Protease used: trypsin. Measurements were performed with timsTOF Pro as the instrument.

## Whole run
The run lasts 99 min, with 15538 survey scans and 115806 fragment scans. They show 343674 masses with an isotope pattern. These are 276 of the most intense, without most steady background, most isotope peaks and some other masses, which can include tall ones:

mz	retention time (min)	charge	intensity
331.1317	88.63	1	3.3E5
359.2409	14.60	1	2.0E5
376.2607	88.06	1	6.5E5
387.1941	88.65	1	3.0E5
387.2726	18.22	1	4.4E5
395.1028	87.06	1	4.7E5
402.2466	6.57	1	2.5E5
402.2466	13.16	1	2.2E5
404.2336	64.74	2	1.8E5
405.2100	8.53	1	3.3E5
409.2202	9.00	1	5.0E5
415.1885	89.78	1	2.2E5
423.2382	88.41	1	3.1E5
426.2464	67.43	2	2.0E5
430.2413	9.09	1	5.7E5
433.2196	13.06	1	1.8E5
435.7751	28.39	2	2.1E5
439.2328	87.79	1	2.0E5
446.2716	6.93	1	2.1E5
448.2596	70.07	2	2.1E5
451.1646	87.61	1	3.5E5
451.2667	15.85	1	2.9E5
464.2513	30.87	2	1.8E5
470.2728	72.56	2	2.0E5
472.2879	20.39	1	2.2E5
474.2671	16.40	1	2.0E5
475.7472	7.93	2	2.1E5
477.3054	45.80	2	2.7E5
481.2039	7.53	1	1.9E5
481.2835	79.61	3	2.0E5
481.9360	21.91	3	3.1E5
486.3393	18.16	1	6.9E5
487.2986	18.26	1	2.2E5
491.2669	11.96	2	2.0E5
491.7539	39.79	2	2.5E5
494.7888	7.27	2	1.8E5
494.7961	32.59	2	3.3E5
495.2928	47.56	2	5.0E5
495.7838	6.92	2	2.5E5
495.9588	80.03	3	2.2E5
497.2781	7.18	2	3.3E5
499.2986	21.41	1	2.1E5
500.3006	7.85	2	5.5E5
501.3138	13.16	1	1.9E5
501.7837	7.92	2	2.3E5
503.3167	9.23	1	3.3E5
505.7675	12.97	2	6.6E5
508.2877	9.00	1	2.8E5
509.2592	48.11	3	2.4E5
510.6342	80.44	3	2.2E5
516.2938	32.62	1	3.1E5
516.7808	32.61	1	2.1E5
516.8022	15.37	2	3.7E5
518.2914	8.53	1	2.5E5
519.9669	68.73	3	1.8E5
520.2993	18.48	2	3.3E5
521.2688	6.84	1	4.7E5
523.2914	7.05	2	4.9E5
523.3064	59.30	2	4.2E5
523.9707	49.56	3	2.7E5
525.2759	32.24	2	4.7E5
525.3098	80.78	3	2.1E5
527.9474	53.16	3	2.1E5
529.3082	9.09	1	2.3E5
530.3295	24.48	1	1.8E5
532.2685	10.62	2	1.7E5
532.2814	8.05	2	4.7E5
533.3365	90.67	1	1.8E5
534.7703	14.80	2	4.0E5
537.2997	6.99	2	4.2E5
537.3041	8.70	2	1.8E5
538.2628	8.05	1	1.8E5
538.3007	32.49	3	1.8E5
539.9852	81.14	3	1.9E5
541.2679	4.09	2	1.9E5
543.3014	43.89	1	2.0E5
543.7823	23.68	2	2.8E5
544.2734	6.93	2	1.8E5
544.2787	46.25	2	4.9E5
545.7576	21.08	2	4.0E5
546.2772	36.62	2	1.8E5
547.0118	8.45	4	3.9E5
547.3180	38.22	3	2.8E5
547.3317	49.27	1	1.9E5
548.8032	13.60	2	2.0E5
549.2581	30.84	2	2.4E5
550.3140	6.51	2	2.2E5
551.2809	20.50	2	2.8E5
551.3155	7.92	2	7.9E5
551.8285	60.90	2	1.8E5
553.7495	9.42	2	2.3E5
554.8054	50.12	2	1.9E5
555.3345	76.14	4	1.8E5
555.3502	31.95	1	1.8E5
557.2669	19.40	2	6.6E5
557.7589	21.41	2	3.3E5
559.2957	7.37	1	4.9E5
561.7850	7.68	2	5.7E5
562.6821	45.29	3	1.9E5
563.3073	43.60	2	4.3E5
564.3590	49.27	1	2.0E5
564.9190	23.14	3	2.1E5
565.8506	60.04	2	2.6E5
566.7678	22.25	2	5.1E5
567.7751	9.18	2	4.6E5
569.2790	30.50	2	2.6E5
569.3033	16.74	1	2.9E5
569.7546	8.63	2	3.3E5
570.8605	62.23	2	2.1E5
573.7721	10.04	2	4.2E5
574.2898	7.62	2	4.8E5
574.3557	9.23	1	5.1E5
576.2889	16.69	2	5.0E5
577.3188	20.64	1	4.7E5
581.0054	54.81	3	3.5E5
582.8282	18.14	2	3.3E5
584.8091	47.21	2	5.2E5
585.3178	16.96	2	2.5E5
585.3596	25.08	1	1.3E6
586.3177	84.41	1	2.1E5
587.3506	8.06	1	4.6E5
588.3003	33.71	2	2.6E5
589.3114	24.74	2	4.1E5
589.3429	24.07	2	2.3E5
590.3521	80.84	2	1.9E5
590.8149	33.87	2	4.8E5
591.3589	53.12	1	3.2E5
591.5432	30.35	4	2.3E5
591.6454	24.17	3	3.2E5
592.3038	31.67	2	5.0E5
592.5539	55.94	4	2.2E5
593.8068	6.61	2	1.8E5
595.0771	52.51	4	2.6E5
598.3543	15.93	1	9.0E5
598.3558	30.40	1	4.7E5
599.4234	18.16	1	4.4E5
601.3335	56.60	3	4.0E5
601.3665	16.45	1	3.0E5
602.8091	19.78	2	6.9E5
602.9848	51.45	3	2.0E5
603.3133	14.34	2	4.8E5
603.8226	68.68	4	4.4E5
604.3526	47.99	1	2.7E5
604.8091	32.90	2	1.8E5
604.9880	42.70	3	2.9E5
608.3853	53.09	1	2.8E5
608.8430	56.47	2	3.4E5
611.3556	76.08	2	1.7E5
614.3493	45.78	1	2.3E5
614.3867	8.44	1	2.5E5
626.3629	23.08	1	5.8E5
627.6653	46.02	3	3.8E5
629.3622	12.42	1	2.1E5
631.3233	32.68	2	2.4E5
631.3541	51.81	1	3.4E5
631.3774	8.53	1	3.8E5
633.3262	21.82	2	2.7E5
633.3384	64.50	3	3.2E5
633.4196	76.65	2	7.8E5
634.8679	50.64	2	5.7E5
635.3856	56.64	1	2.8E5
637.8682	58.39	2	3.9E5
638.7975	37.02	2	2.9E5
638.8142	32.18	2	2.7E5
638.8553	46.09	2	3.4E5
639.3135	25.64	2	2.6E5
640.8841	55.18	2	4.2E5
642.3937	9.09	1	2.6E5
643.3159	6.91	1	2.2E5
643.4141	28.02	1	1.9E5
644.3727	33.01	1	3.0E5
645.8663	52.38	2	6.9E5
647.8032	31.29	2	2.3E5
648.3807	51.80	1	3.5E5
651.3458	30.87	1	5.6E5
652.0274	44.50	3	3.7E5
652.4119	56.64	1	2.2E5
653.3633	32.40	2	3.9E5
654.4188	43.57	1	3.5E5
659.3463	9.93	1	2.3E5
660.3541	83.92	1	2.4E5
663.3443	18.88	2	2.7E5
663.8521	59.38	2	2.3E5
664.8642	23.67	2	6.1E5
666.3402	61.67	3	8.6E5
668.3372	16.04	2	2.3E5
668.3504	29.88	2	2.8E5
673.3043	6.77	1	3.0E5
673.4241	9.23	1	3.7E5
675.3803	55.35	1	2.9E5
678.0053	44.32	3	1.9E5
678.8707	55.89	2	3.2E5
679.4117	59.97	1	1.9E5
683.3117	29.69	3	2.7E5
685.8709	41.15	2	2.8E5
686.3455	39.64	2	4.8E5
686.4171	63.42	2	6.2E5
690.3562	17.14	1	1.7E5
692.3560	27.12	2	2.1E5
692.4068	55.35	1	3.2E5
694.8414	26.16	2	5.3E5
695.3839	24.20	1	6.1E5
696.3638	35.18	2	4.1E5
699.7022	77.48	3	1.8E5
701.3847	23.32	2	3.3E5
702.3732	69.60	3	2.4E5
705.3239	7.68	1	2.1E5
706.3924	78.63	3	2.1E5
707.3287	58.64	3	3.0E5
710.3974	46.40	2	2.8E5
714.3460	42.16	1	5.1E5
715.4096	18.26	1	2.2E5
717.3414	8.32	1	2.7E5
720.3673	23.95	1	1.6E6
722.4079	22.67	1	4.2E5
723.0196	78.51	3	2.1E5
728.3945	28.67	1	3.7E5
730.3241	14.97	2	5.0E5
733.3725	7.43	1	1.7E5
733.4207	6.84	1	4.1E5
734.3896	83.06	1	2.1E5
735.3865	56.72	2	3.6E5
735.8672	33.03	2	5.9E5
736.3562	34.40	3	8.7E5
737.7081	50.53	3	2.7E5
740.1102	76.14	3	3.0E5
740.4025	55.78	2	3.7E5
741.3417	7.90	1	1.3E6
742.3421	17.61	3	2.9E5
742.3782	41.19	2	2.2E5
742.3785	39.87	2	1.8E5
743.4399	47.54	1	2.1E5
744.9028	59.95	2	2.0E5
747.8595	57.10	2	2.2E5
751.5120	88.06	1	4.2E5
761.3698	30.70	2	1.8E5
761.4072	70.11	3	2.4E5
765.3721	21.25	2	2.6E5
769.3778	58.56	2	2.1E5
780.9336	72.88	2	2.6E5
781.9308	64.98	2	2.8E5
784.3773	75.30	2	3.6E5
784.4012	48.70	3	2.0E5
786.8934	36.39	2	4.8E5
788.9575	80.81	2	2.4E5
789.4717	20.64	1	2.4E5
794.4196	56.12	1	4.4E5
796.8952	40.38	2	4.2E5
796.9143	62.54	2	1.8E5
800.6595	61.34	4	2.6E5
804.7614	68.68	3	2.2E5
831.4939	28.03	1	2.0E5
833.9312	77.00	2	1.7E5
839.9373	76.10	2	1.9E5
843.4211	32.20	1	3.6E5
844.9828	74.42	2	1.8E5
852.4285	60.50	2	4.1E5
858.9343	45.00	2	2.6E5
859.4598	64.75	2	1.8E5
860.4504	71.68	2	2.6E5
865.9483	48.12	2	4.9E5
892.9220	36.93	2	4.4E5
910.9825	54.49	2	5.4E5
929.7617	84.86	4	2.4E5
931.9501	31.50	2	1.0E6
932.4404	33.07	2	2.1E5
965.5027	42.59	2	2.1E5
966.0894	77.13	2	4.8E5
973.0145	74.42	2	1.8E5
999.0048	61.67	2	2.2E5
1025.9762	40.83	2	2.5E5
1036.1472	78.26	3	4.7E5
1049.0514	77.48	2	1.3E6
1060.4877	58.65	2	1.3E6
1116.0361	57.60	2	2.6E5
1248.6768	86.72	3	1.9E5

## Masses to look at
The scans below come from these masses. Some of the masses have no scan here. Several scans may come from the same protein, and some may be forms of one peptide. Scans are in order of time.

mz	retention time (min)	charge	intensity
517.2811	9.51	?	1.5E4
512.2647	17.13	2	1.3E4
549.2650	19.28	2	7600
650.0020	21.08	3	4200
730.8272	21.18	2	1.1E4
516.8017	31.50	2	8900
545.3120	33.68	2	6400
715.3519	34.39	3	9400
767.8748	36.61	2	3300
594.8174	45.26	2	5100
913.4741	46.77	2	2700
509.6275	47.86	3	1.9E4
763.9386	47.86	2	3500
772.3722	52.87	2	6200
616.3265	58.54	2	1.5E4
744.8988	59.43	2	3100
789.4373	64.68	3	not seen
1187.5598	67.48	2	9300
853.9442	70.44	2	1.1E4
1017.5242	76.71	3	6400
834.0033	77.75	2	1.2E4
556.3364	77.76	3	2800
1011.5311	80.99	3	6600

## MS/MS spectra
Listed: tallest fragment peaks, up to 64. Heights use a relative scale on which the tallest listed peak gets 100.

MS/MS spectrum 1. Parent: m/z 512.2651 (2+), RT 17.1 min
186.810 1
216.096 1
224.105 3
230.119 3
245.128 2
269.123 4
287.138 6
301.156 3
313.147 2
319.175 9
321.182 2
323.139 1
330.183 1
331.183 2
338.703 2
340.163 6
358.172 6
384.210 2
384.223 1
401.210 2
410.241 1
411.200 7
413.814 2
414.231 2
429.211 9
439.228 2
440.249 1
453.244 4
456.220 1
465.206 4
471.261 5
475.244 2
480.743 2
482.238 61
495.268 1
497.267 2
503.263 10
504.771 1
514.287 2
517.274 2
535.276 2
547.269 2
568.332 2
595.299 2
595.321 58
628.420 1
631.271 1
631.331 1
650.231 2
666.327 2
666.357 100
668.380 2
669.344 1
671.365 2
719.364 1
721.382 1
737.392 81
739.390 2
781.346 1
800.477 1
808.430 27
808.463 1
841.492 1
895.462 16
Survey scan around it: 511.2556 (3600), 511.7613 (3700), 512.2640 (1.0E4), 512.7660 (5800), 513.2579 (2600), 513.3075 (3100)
Plausible peptides:
1. GASAAALYGSR [confident]
Fragment annotation:
mz,ion
319.175,y_3
482.238,y_4
595.321,y_5
666.357,y_6
737.392,y_7
808.430,y_8
895.462,y_9
216.096,b_3
287.138,b_4
358.172,b_5
429.211,b_6
245.128,y_2-NH3
465.206,y_4-NH3
439.228,y_9-H2O++
475.244,y_10-NH3++
269.123,b_4-H2O
340.163,b_5-H2O
411.200,b_6-H2O
503.263,prec-H2O++

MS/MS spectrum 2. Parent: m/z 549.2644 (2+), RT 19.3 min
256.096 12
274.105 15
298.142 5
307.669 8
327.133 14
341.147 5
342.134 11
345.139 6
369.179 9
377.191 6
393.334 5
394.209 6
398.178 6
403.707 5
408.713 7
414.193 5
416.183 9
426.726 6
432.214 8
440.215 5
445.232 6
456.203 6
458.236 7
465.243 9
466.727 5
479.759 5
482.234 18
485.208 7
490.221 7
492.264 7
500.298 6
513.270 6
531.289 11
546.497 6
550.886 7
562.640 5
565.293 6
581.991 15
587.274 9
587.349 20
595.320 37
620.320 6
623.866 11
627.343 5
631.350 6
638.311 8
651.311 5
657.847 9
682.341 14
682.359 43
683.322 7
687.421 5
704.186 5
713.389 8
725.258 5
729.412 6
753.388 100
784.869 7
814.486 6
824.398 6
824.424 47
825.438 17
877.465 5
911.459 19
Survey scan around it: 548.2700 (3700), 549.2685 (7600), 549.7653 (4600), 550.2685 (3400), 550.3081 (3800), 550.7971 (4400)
Plausible peptides:
1. DASAASLYGSR [confident]
Fragment annotation:
mz,ion
482.234,y_4
595.320,y_5
682.359,y_6
753.388,y_7
377.191,y_7++
824.424,y_8
911.459,y_9
274.105,b_3
345.139,b_4
416.183,b_5
403.707,y_8-H2O++
256.096,b_3-H2O
327.133,b_4-H2O
485.208,b_6-H2O

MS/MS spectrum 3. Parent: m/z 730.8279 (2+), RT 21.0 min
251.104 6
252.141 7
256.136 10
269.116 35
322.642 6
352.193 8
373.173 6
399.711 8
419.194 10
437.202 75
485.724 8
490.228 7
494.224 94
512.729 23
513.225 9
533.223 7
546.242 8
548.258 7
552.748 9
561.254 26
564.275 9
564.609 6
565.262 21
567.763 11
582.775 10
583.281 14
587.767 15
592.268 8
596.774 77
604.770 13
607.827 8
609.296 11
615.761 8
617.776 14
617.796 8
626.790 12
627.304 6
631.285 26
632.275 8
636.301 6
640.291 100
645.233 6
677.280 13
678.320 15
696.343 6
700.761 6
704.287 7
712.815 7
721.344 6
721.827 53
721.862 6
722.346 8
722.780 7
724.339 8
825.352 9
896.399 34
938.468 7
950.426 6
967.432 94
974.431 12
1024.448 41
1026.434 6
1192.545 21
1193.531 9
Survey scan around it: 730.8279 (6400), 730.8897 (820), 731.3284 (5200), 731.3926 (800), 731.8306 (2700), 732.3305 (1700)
Plausible peptides:
1. TLHPDNM(+15.99)AAGPASY [confident]
Fragment annotation:
mz,ion
269.116,y_2
437.202,y_4
494.224,y_5
565.262,y_6
636.301,y_7
352.193,b_3
564.275,b_5
678.320,b_6
825.352,b_7
896.399,b_8
967.432,b_9
1024.448,b_10
512.729,b_10++
561.254,b_11++
1192.545,b_12
596.774,b_12++
640.291,b_13++
251.104,y_2-H2O
419.194,y_4-H2O
552.748,b_11-NH3++
587.767,b_12-H2O++
631.285,b_13-H2O++
721.827,prec-H2O++

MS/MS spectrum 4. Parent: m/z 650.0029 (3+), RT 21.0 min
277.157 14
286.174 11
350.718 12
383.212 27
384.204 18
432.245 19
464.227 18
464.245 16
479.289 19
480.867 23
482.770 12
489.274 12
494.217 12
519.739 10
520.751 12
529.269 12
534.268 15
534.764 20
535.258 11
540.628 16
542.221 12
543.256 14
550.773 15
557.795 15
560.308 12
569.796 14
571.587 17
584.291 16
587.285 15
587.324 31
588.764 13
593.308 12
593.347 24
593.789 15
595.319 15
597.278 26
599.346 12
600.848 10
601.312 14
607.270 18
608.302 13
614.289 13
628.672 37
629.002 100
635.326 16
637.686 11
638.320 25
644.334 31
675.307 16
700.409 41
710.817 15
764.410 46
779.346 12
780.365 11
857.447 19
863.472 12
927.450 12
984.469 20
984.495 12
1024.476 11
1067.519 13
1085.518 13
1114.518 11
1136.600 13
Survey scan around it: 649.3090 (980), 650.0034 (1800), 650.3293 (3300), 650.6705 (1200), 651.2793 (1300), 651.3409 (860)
Plausible peptides:
1. VNDREVVDGTVIAM(+31.99)NKR [possible]
Fragment annotation:
mz,ion
764.410,y_6
863.472,y_7
432.245,y_7++
482.770,y_8++
614.289,b_5
927.450,b_8
464.227,b_8++
984.469,b_9
1085.518,b_10
543.256,b_10++
1067.519,b_10-H2O
534.268,b_10-H2O++
584.291,b_11-NH3++
644.334,prec-NH3+++
534.764,b_10-H2O++ M+1

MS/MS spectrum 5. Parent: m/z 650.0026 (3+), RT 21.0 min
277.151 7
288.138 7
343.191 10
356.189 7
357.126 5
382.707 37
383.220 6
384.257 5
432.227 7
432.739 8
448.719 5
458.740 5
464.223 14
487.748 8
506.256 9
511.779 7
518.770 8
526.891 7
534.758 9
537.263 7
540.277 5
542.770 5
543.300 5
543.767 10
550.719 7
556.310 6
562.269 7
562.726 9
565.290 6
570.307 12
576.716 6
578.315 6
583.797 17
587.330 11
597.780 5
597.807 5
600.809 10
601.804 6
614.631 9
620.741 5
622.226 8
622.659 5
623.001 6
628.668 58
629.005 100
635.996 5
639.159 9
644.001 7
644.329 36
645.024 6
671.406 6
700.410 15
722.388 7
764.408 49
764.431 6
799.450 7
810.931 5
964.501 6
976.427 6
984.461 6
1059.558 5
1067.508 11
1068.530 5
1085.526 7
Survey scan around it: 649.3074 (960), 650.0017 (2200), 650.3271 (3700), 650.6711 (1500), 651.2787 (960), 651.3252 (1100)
Plausible peptides: none found

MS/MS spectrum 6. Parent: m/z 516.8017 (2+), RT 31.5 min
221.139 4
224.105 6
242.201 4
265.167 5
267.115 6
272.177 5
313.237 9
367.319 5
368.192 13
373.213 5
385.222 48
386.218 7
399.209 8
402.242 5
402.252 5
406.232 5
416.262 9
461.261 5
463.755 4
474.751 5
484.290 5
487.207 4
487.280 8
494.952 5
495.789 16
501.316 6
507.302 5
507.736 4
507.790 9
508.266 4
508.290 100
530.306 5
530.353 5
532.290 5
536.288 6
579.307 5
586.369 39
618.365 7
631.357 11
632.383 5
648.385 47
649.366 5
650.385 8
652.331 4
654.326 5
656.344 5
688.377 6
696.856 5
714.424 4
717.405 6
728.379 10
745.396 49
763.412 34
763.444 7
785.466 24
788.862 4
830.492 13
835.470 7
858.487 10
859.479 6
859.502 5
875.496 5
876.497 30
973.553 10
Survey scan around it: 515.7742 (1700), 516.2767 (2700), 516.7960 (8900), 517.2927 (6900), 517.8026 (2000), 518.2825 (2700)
Plausible peptides:
1. RIDFVGGIR [confident]
Fragment annotation:
mz,ion
501.316,y_5
648.385,y_6
763.412,y_7
876.497,y_8
385.222,b_3
532.290,b_4
631.357,b_5
688.377,b_6
745.396,b_7
858.487,b_8
484.290,y_5-NH3
368.192,b_3-NH3
728.379,b_7-NH3
242.201,a_2
717.405,a_7
830.492,a_8
508.290,prec-NH3++

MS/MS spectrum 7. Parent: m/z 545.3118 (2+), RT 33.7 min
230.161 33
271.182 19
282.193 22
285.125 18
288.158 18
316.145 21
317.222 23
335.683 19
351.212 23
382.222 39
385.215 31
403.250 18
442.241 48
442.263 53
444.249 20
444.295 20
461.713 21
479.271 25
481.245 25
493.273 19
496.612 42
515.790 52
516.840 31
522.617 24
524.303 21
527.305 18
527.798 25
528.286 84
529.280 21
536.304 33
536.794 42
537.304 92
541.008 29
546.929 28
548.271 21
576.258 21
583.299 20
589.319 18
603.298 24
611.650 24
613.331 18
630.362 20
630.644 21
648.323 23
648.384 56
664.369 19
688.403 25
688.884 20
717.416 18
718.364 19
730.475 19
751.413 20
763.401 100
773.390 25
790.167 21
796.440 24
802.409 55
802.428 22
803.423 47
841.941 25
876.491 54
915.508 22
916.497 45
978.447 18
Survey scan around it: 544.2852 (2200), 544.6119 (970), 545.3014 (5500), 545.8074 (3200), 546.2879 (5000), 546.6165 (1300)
Against scan 6, this peptide measures about 57.02 Da heavier. Shared peaks include that scan's y_6, y_7 and y_8. Moved by the same mass: that scan's b_3 to 442.241, b_4 to 589.319, b_7 to 802.428, b_8 to 915.508.
Plausible peptides:
1. (+57.02)-RIDFVGGIR [probable]
Fragment annotation:
mz,ion
648.384,y_6
763.401,y_7
876.491,y_8
442.241,b_3
589.319,b_4
802.428,b_7
915.508,b_8
385.215,y_4-NH3
335.683,b_5-H2O++
536.304,prec-H2O++
536.794,prec-NH3++

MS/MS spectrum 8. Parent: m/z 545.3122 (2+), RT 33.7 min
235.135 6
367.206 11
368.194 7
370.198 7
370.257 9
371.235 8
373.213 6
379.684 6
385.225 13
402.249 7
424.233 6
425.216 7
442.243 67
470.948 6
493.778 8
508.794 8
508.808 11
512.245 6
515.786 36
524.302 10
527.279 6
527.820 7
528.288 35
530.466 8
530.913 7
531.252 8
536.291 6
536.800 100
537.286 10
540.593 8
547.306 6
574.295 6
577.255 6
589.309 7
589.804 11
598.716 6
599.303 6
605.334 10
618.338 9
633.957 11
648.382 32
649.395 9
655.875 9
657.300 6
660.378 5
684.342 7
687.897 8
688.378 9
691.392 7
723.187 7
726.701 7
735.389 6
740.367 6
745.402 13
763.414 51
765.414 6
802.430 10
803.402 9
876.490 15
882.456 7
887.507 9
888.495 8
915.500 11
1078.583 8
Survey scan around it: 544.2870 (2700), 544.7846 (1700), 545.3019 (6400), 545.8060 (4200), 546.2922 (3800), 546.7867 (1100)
The same precursor as scan 7 and at about the same time. The peaks in common include that scan's b_3, b_4, b_7, b_8, y_6, y_7 and y_8.
Plausible peptides:
1. (+57.02)-RIDFVGGIR [likely]
Fragment annotation:
mz,ion
402.249,y_4
648.382,y_6
763.414,y_7
876.490,y_8
442.243,b_3
589.309,b_4
688.378,b_5
745.402,b_6
802.430,b_7
915.500,b_8
385.225,y_4-NH3
424.233,b_3-H2O
425.216,b_3-NH3
887.507,a_8
536.800,prec-NH3++

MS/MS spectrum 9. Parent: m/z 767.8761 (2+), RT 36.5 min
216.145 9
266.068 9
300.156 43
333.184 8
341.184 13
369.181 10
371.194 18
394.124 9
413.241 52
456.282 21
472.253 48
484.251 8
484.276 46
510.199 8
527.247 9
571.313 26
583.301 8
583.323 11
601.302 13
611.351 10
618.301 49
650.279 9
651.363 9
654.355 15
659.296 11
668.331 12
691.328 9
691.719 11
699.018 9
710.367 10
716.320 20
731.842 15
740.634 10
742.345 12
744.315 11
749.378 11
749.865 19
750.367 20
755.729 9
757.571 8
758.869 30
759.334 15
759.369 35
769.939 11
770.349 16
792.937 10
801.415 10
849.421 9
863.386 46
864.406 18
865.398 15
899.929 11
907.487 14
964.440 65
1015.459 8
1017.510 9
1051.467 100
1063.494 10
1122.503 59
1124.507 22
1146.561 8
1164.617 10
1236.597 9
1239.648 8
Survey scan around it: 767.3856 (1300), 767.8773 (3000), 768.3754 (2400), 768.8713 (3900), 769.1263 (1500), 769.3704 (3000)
Plausible peptides:
1. AEVIASTFDEPAER [confident]
Fragment annotation:
mz,ion
472.253,y_4
601.302,y_5
716.320,y_6
863.386,y_7
964.440,y_8
1051.467,y_9
1122.503,y_10
618.301,y_11++
300.156,b_3
413.241,b_4
484.276,b_5
571.313,b_6
1063.494,b_10
654.355,b_7-H2O
801.415,b_8-H2O
456.282,a_5
758.869,prec-H2O++
759.369,prec-NH3++

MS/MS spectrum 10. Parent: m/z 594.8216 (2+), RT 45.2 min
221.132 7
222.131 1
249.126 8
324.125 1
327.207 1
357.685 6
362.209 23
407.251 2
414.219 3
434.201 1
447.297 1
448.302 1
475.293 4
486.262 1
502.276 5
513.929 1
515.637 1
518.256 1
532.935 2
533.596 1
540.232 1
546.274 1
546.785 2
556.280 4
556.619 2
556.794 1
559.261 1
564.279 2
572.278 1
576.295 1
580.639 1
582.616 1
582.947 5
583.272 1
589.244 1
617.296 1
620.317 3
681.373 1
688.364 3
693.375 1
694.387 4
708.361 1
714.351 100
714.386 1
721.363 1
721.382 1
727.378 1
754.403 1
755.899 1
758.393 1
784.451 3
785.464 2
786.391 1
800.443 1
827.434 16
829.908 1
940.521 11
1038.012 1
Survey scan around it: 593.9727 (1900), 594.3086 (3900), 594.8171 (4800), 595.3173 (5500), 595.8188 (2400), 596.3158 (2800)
Plausible peptides:
1. TFIIPDNVGGR [confident]
Fragment annotation:
mz,ion
502.276,y_5
617.296,y_6
714.351,y_7
357.685,y_7++
827.434,y_8
414.219,y_8++
940.521,y_9
249.126,b_2
362.209,b_3
475.293,b_4
221.132,a_2
447.297,a_4

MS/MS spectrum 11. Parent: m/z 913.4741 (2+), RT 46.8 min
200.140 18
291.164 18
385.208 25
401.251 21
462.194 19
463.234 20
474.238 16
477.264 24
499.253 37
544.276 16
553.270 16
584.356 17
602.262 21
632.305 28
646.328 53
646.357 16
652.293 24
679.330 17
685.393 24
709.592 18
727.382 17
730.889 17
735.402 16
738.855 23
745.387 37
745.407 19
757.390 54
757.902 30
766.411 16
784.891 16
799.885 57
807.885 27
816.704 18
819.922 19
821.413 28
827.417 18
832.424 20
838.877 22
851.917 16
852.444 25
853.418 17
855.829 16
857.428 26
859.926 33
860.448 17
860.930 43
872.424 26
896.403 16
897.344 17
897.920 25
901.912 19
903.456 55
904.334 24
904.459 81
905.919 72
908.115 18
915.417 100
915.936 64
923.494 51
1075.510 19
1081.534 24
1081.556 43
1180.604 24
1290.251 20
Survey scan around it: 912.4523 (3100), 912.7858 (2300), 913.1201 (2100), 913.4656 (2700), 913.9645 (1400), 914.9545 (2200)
Plausible peptides:
1. IAEAGGFVSAAIFS(+27.99)SVSGK [likely]
2. IAEAGGFVSAAIFSSVSGK(+27.99) [unlikely]
3. IAEAGGFVSAAIFSS(+27.99)VSGK [unlikely]
Fragment annotation (top candidate):
mz,ion
291.164,y_3
477.264,y_5
852.444,y_8
923.494,y_9
1081.556,y_11
1180.604,y_12
821.413,y_17++
385.208,b_4
499.253,b_6
646.328,b_7
745.387,b_8
832.424,b_9
903.456,b_10
727.382,b_8-H2O
904.459,prec-H2O++

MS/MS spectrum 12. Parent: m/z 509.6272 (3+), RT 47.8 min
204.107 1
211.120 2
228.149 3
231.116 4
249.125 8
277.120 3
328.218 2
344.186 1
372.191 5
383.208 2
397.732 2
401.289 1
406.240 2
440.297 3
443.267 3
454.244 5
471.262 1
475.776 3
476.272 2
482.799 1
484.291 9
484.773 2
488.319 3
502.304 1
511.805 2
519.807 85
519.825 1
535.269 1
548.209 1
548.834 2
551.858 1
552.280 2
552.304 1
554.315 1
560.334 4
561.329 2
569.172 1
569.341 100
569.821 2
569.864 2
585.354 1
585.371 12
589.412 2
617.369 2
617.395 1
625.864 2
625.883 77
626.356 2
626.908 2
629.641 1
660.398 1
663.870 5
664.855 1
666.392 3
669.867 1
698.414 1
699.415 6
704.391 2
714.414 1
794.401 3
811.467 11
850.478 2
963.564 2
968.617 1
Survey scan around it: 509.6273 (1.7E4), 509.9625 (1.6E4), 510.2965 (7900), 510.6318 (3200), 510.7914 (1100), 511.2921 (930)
Plausible peptides:
1. EFLVARPEPSLLR [confident]
Fragment annotation:
mz,ion
401.289,y_3
488.319,y_4
585.371,y_5
714.414,y_6
811.467,y_7
406.240,y_7++
484.291,y_8++
519.807,y_9++
569.341,y_10++
625.883,y_11++
699.415,y_12++
277.120,b_2
475.776,y_8-NH3++
560.334,y_10-H2O++
617.369,y_11-NH3++
372.191,b_3-H2O
471.262,b_4-H2O
249.125,a_2
440.297,int LVAR
454.244,int ARPE

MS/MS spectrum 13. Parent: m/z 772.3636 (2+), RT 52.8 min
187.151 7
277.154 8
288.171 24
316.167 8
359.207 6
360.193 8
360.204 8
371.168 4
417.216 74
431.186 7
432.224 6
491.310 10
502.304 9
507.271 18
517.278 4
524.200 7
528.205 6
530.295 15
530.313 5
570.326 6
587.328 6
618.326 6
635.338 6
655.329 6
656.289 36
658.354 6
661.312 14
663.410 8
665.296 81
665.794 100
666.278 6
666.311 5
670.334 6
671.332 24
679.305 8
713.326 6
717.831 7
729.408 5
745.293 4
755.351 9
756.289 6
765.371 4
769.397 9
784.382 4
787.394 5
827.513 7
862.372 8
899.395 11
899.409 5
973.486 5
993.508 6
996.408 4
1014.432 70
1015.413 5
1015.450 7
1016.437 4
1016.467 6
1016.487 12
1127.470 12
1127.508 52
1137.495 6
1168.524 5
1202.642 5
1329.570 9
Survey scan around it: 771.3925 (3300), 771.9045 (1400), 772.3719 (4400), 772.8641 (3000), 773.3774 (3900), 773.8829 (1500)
Plausible peptides:
1. TIW(+15.99)IDDNYFNAR [probable]
Fragment annotation:
mz,ion
360.204,y_3
507.271,y_4
670.334,y_5
784.382,y_6
899.395,y_7
1014.432,y_8
1127.508,y_9
1329.570,y_10
665.296,y_10++
417.216,b_3
530.295,b_4
996.408,y_8-H2O
656.289,y_10-H2O++
713.326,y_11-NH3++
502.304,a_4
288.171,int IW(+15.99)-CO
316.167,int IW(+15.99)
665.794,y_10++ M+1

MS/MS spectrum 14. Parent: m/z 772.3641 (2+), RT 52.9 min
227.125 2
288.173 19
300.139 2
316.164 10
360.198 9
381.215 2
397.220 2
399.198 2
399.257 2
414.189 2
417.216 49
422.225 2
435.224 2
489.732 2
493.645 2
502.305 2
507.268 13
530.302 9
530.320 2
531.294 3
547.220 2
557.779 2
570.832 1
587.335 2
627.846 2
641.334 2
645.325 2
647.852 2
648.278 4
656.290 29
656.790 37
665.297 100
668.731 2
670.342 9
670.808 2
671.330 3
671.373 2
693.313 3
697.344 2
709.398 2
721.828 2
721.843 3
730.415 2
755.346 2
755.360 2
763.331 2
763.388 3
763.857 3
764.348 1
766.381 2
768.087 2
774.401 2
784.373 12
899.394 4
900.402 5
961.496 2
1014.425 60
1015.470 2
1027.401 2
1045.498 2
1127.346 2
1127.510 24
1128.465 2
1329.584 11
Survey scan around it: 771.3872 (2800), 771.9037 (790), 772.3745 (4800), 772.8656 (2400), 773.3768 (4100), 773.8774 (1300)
The same precursor as scan 13 and at about the same time. Recurring here: scan 13's y_4, y_5, y_6, y_7, y_8, y_9, y_10 and y_10++.
Plausible peptides:
1. TIW(+15.99)IDDNYFNAR [probable]
Fragment annotation:
mz,ion
360.198,y_3
507.268,y_4
670.342,y_5
784.373,y_6
899.394,y_7
1014.425,y_8
1127.510,y_9
1329.584,y_10
665.297,y_10++
721.843,y_11++
417.216,b_3
530.302,b_4
645.325,b_5
656.290,y_10-H2O++
656.790,y_10-NH3++
399.198,b_3-H2O
502.305,a_4
763.857,prec-NH3++
288.173,int IW(+15.99)-CO
316.164,int IW(+15.99)

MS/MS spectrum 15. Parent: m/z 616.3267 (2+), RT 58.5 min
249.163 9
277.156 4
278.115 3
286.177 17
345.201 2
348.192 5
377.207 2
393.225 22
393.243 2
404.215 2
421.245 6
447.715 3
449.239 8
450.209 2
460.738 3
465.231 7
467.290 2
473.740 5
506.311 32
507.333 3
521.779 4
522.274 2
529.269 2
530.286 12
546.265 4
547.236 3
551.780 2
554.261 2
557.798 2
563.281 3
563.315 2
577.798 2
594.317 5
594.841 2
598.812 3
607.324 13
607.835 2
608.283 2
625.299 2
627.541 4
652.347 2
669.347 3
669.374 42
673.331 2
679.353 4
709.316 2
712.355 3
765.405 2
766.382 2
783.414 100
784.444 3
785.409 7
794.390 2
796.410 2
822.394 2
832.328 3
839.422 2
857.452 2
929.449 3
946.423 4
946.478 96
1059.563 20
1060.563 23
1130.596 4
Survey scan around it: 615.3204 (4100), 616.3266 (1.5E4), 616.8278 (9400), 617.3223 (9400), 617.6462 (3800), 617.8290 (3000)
Plausible peptides:
1. TALYNYLFAR [confident]
Fragment annotation:
mz,ion
393.225,y_3
506.311,y_4
669.374,y_5
783.414,y_6
946.478,y_7
473.740,y_7++
1059.563,y_8
530.286,y_8++
1130.596,y_9
286.177,b_3
449.239,b_4
563.281,b_5
839.422,b_7
652.347,y_5-NH3
766.382,y_6-NH3
929.449,y_7-NH3
465.231,y_7-NH3++
521.779,y_8-NH3++
709.316,b_6-NH3
822.394,b_7-NH3
421.245,a_4
607.324,prec-H2O++
277.156,int LY
278.115,int YN
348.192,int ALY
554.261,int LYNY
1060.563,y_8 M+1

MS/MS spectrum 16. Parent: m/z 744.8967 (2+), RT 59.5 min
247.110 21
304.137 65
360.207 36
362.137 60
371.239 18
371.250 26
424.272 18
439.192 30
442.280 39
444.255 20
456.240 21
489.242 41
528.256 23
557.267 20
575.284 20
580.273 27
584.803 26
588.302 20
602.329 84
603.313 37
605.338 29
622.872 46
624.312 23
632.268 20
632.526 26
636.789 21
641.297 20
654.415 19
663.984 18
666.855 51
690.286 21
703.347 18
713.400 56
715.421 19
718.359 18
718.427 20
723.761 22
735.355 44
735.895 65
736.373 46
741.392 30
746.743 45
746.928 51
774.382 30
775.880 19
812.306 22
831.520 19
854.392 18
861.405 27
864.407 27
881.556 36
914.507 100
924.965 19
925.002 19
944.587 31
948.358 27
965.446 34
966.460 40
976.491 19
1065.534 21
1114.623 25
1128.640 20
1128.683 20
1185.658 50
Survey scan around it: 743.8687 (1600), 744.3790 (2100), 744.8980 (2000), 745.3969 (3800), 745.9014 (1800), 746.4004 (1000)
Plausible peptides:
1. M(+15.99)GVASIQALLEGQR [confident]
Fragment annotation:
mz,ion
489.242,y_4
602.329,y_5
715.421,y_6
914.507,y_8
1114.623,y_10
1185.658,y_11
304.137,b_3
575.284,b_6
703.347,b_7
774.382,b_8
735.895,prec-H2O++

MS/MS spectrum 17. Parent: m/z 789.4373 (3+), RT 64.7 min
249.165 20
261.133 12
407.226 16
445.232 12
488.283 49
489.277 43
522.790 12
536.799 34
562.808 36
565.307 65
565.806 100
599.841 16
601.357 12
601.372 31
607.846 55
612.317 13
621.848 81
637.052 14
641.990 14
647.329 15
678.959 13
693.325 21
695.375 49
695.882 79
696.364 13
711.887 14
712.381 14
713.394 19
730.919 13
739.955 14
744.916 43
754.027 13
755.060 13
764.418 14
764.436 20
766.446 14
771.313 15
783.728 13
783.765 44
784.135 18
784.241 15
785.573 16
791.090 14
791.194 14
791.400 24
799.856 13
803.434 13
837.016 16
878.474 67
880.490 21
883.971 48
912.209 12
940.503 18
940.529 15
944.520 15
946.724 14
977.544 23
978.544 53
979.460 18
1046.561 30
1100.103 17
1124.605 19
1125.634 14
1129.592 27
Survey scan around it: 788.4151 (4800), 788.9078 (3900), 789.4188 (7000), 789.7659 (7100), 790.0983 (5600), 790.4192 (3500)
Plausible peptides:
1. IYLRPETAQGIFVNYLNVQK [confident]
Fragment annotation:
mz,ion
488.283,y_4
601.372,y_5
764.436,y_6
878.474,y_7
977.544,y_8
489.277,y_8++
1124.605,y_9
562.808,y_9++
711.887,y_12++
944.520,b_8
536.799,b_9++
1129.592,b_10
565.307,b_10++
621.848,b_11++
695.375,b_12++
744.916,b_13++
1046.561,b_18++
249.165,a_2
783.765,prec-NH3+++
695.882,b_12++ M+1

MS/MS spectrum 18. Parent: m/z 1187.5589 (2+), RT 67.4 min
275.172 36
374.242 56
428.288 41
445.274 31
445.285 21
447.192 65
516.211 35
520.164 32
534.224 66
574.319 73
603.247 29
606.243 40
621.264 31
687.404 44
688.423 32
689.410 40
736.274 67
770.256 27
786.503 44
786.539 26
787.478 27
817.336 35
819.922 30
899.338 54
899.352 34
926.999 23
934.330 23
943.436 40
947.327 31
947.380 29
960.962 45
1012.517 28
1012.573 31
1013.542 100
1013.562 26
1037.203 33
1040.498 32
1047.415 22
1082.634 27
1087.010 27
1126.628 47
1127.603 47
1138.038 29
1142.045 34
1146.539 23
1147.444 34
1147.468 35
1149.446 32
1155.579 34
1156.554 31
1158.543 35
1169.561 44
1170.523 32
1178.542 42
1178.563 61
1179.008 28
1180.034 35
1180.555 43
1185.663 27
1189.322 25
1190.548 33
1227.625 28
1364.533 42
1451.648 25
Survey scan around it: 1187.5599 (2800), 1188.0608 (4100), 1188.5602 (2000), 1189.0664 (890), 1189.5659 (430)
Plausible peptides:
1. M(+15.99)GELSSDYFTTNPEVLEAIGGK [confident]
Fragment annotation:
mz,ion
374.242,y_4
445.274,y_5
574.319,y_6
687.404,y_7
1012.573,y_10
1126.628,y_11
819.922,y_15++
447.192,b_4
534.224,b_5
621.264,b_6
736.274,b_7
899.352,b_8
1147.468,b_10
1012.517,y_19-NH3++
516.211,b_5-H2O
603.247,b_6-H2O
1178.563,prec-H2O++

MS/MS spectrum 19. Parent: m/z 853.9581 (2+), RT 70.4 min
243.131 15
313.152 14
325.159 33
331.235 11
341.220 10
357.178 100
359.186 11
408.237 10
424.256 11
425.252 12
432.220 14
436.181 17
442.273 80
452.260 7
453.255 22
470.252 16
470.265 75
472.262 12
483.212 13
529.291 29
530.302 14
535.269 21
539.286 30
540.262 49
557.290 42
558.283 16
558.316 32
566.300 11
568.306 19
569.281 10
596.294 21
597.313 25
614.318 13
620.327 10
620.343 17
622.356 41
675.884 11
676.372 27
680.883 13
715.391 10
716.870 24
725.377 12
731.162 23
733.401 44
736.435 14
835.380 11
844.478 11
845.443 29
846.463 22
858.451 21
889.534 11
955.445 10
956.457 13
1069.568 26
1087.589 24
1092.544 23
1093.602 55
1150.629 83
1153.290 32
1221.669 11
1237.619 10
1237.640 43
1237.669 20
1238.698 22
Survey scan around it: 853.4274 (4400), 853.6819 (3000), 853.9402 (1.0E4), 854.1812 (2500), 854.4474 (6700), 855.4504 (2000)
Plausible peptides:
1. ELNISGPFNIQYLAK [confident]
Fragment annotation:
mz,ion
331.235,y_3
622.356,y_5
425.252,y_7++
1093.602,y_9
1150.629,y_10
1237.669,y_11
675.884,y_12++
243.131,b_2
357.178,b_3
470.265,b_4
557.290,b_5
614.318,b_6
858.451,b_8
539.286,b_5-H2O
540.262,b_5-NH3
596.294,b_6-H2O
955.445,b_9-NH3
845.443,prec-NH3++
341.220,int LNI

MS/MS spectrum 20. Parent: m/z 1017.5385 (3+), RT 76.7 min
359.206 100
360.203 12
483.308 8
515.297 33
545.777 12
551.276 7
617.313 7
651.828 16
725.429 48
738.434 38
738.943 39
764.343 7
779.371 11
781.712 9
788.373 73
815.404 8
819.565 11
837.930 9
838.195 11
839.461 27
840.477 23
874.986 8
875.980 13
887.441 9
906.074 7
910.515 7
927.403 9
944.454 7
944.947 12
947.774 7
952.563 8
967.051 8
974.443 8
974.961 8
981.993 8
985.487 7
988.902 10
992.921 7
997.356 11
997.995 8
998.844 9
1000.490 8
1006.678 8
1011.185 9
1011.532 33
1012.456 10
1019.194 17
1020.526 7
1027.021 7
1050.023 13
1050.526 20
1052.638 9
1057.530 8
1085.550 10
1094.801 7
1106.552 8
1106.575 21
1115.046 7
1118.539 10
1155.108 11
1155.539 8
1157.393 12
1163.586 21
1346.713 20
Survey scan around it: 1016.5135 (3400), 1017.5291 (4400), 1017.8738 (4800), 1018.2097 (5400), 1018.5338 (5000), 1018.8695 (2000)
Plausible peptides:
1. VVRQEDM(+15.99)PFLADGTPVDIVLNPLGVPSR [probable]
Fragment annotation:
mz,ion
359.206,y_3
515.297,y_5
725.429,y_7
839.461,y_8
952.563,y_9
738.434,y_14++
874.986,y_17++
910.515,y_18++
967.051,y_19++
483.308,b_4
1118.539,b_9
651.828,b_11++
788.373,b_14++
1000.490,b_18++
1050.023,b_19++
1106.575,b_20++
1163.586,b_21++
1346.713,b_25++
779.371,b_14-H2O++
1011.532,prec-H2O+++
1050.526,b_19++ M+1

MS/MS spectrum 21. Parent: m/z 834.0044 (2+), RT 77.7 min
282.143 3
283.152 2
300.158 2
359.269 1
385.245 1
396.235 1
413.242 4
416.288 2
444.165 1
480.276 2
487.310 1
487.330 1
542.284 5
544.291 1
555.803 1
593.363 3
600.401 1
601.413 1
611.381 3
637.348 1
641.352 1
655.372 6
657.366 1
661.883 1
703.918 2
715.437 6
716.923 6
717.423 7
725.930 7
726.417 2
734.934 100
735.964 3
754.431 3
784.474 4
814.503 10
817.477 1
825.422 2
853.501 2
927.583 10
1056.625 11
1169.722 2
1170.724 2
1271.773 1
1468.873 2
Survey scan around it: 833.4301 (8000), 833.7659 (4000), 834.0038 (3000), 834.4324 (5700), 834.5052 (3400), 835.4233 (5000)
Plausible peptides:
1. IVPTTVEIVDIAGLVK [confident]
Fragment annotation:
mz,ion
359.269,y_3
416.288,y_4
487.330,y_5
600.401,y_6
715.437,y_7
814.503,y_8
927.583,y_9
1056.625,y_10
611.381,b_6
853.501,b_8
593.363,b_6-H2O
282.143,int PTT-H2O
300.158,int PTT
641.352,int PTTVEI

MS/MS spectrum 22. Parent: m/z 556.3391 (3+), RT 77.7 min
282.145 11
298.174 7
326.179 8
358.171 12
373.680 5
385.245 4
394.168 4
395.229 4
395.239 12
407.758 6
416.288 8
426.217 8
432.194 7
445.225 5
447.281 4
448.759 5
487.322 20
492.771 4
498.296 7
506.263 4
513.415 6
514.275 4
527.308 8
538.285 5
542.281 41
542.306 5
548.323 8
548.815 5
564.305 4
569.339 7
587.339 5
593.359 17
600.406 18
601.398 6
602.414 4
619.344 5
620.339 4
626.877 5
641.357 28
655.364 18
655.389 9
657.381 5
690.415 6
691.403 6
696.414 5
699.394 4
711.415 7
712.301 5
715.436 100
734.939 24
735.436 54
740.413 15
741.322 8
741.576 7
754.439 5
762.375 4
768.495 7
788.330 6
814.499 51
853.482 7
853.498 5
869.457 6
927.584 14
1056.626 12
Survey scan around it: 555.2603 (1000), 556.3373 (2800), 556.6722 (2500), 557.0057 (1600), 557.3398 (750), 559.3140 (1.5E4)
Same neutral mass as scan 21, at another charge and at about the same time. Shared peaks include scan 21's b_8, y_4, y_5, y_6, y_7, y_8, y_9 and y_10.
Plausible peptides:
1. IVPTTVEIVDIAGLVK [probable]
Fragment annotation:
mz,ion
416.288,y_4
487.322,y_5
600.406,y_6
715.436,y_7
814.499,y_8
407.758,y_8++
927.584,y_9
1056.626,y_10
740.413,b_7
853.498,b_8
569.339,y_11-H2O++
593.359,b_6-H2O
298.174,int VPT

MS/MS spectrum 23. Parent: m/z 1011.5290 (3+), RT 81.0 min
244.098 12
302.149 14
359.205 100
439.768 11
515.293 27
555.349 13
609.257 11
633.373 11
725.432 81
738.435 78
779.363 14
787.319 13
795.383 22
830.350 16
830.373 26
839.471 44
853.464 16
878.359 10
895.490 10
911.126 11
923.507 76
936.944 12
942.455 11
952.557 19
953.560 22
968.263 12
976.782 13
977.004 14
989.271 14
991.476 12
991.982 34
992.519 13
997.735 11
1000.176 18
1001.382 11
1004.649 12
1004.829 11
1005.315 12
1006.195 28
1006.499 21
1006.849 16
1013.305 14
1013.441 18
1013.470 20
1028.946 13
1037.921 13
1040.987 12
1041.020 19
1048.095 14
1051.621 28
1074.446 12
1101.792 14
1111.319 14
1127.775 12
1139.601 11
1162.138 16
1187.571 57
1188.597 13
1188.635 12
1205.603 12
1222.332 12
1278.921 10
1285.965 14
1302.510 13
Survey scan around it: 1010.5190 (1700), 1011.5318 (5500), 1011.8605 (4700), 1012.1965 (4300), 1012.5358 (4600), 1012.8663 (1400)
Plausible peptides:
1. VVRQEDM(+15.99)PFLADGT(-18.01)PVDIVLNPLGVPSR [unlikely]
2. VVRQE(-18.01)DM(+15.99)PFLADGTPVDIVLNPLGVPSR [unlikely]
3. VVRQEDM(+15.99)PFLAD(-18.01)GTPVDIVLNPLGVPSR [unlikely]
4. VVRQED(-18.01)M(+15.99)PFLADGTPVDIVLNPLGVPSR [unlikely]
Fragment annotation (top candidate):
mz,ion
359.205,y_3
515.293,y_5
725.432,y_7
839.471,y_8
952.557,y_9
1051.621,y_10
738.435,y_14++
779.363,b_14++
991.476,b_18++
1041.020,b_19++
953.560,y_9 M+1

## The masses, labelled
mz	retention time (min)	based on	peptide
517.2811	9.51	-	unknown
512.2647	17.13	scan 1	GASAAALYGSR
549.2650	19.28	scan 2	DASAASLYGSR
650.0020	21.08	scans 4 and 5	VNDREVVDGTVIAM(+31.99)NKR (only a guess)
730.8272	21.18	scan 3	TLHPDNM(+15.99)AAGPASY
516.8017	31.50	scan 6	RIDFVGGIR
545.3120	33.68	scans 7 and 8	(+57.02)-RIDFVGGIR
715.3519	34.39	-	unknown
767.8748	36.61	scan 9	AEVIASTFDEPAER
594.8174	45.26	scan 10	TFIIPDNVGGR
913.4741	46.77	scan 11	IAEAGGFVSAAIFS(+27.99)SVSGK (site uncertain)
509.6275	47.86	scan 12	EFLVARPEPSLLR
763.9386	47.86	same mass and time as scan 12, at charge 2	EFLVARPEPSLLR
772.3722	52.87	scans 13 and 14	TIW(+15.99)IDDNYFNAR
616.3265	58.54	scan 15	TALYNYLFAR
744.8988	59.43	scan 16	M(+15.99)GVASIQALLEGQR
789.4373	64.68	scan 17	IYLRPETAQGIFVNYLNVQK
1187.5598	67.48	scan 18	M(+15.99)GELSSDYFTTNPEVLEAIGGK
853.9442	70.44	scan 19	ELNISGPFNIQYLAK
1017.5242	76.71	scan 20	VVRQEDM(+15.99)PFLADGTPVDIVLNPLGVPSR
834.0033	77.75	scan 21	IVPTTVEIVDIAGLVK
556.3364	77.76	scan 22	IVPTTVEIVDIAGLVK
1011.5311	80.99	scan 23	VVRQEDM(+15.99)PFLADGT(-18.01)PVDIVLNPLGVPSR (only a guess)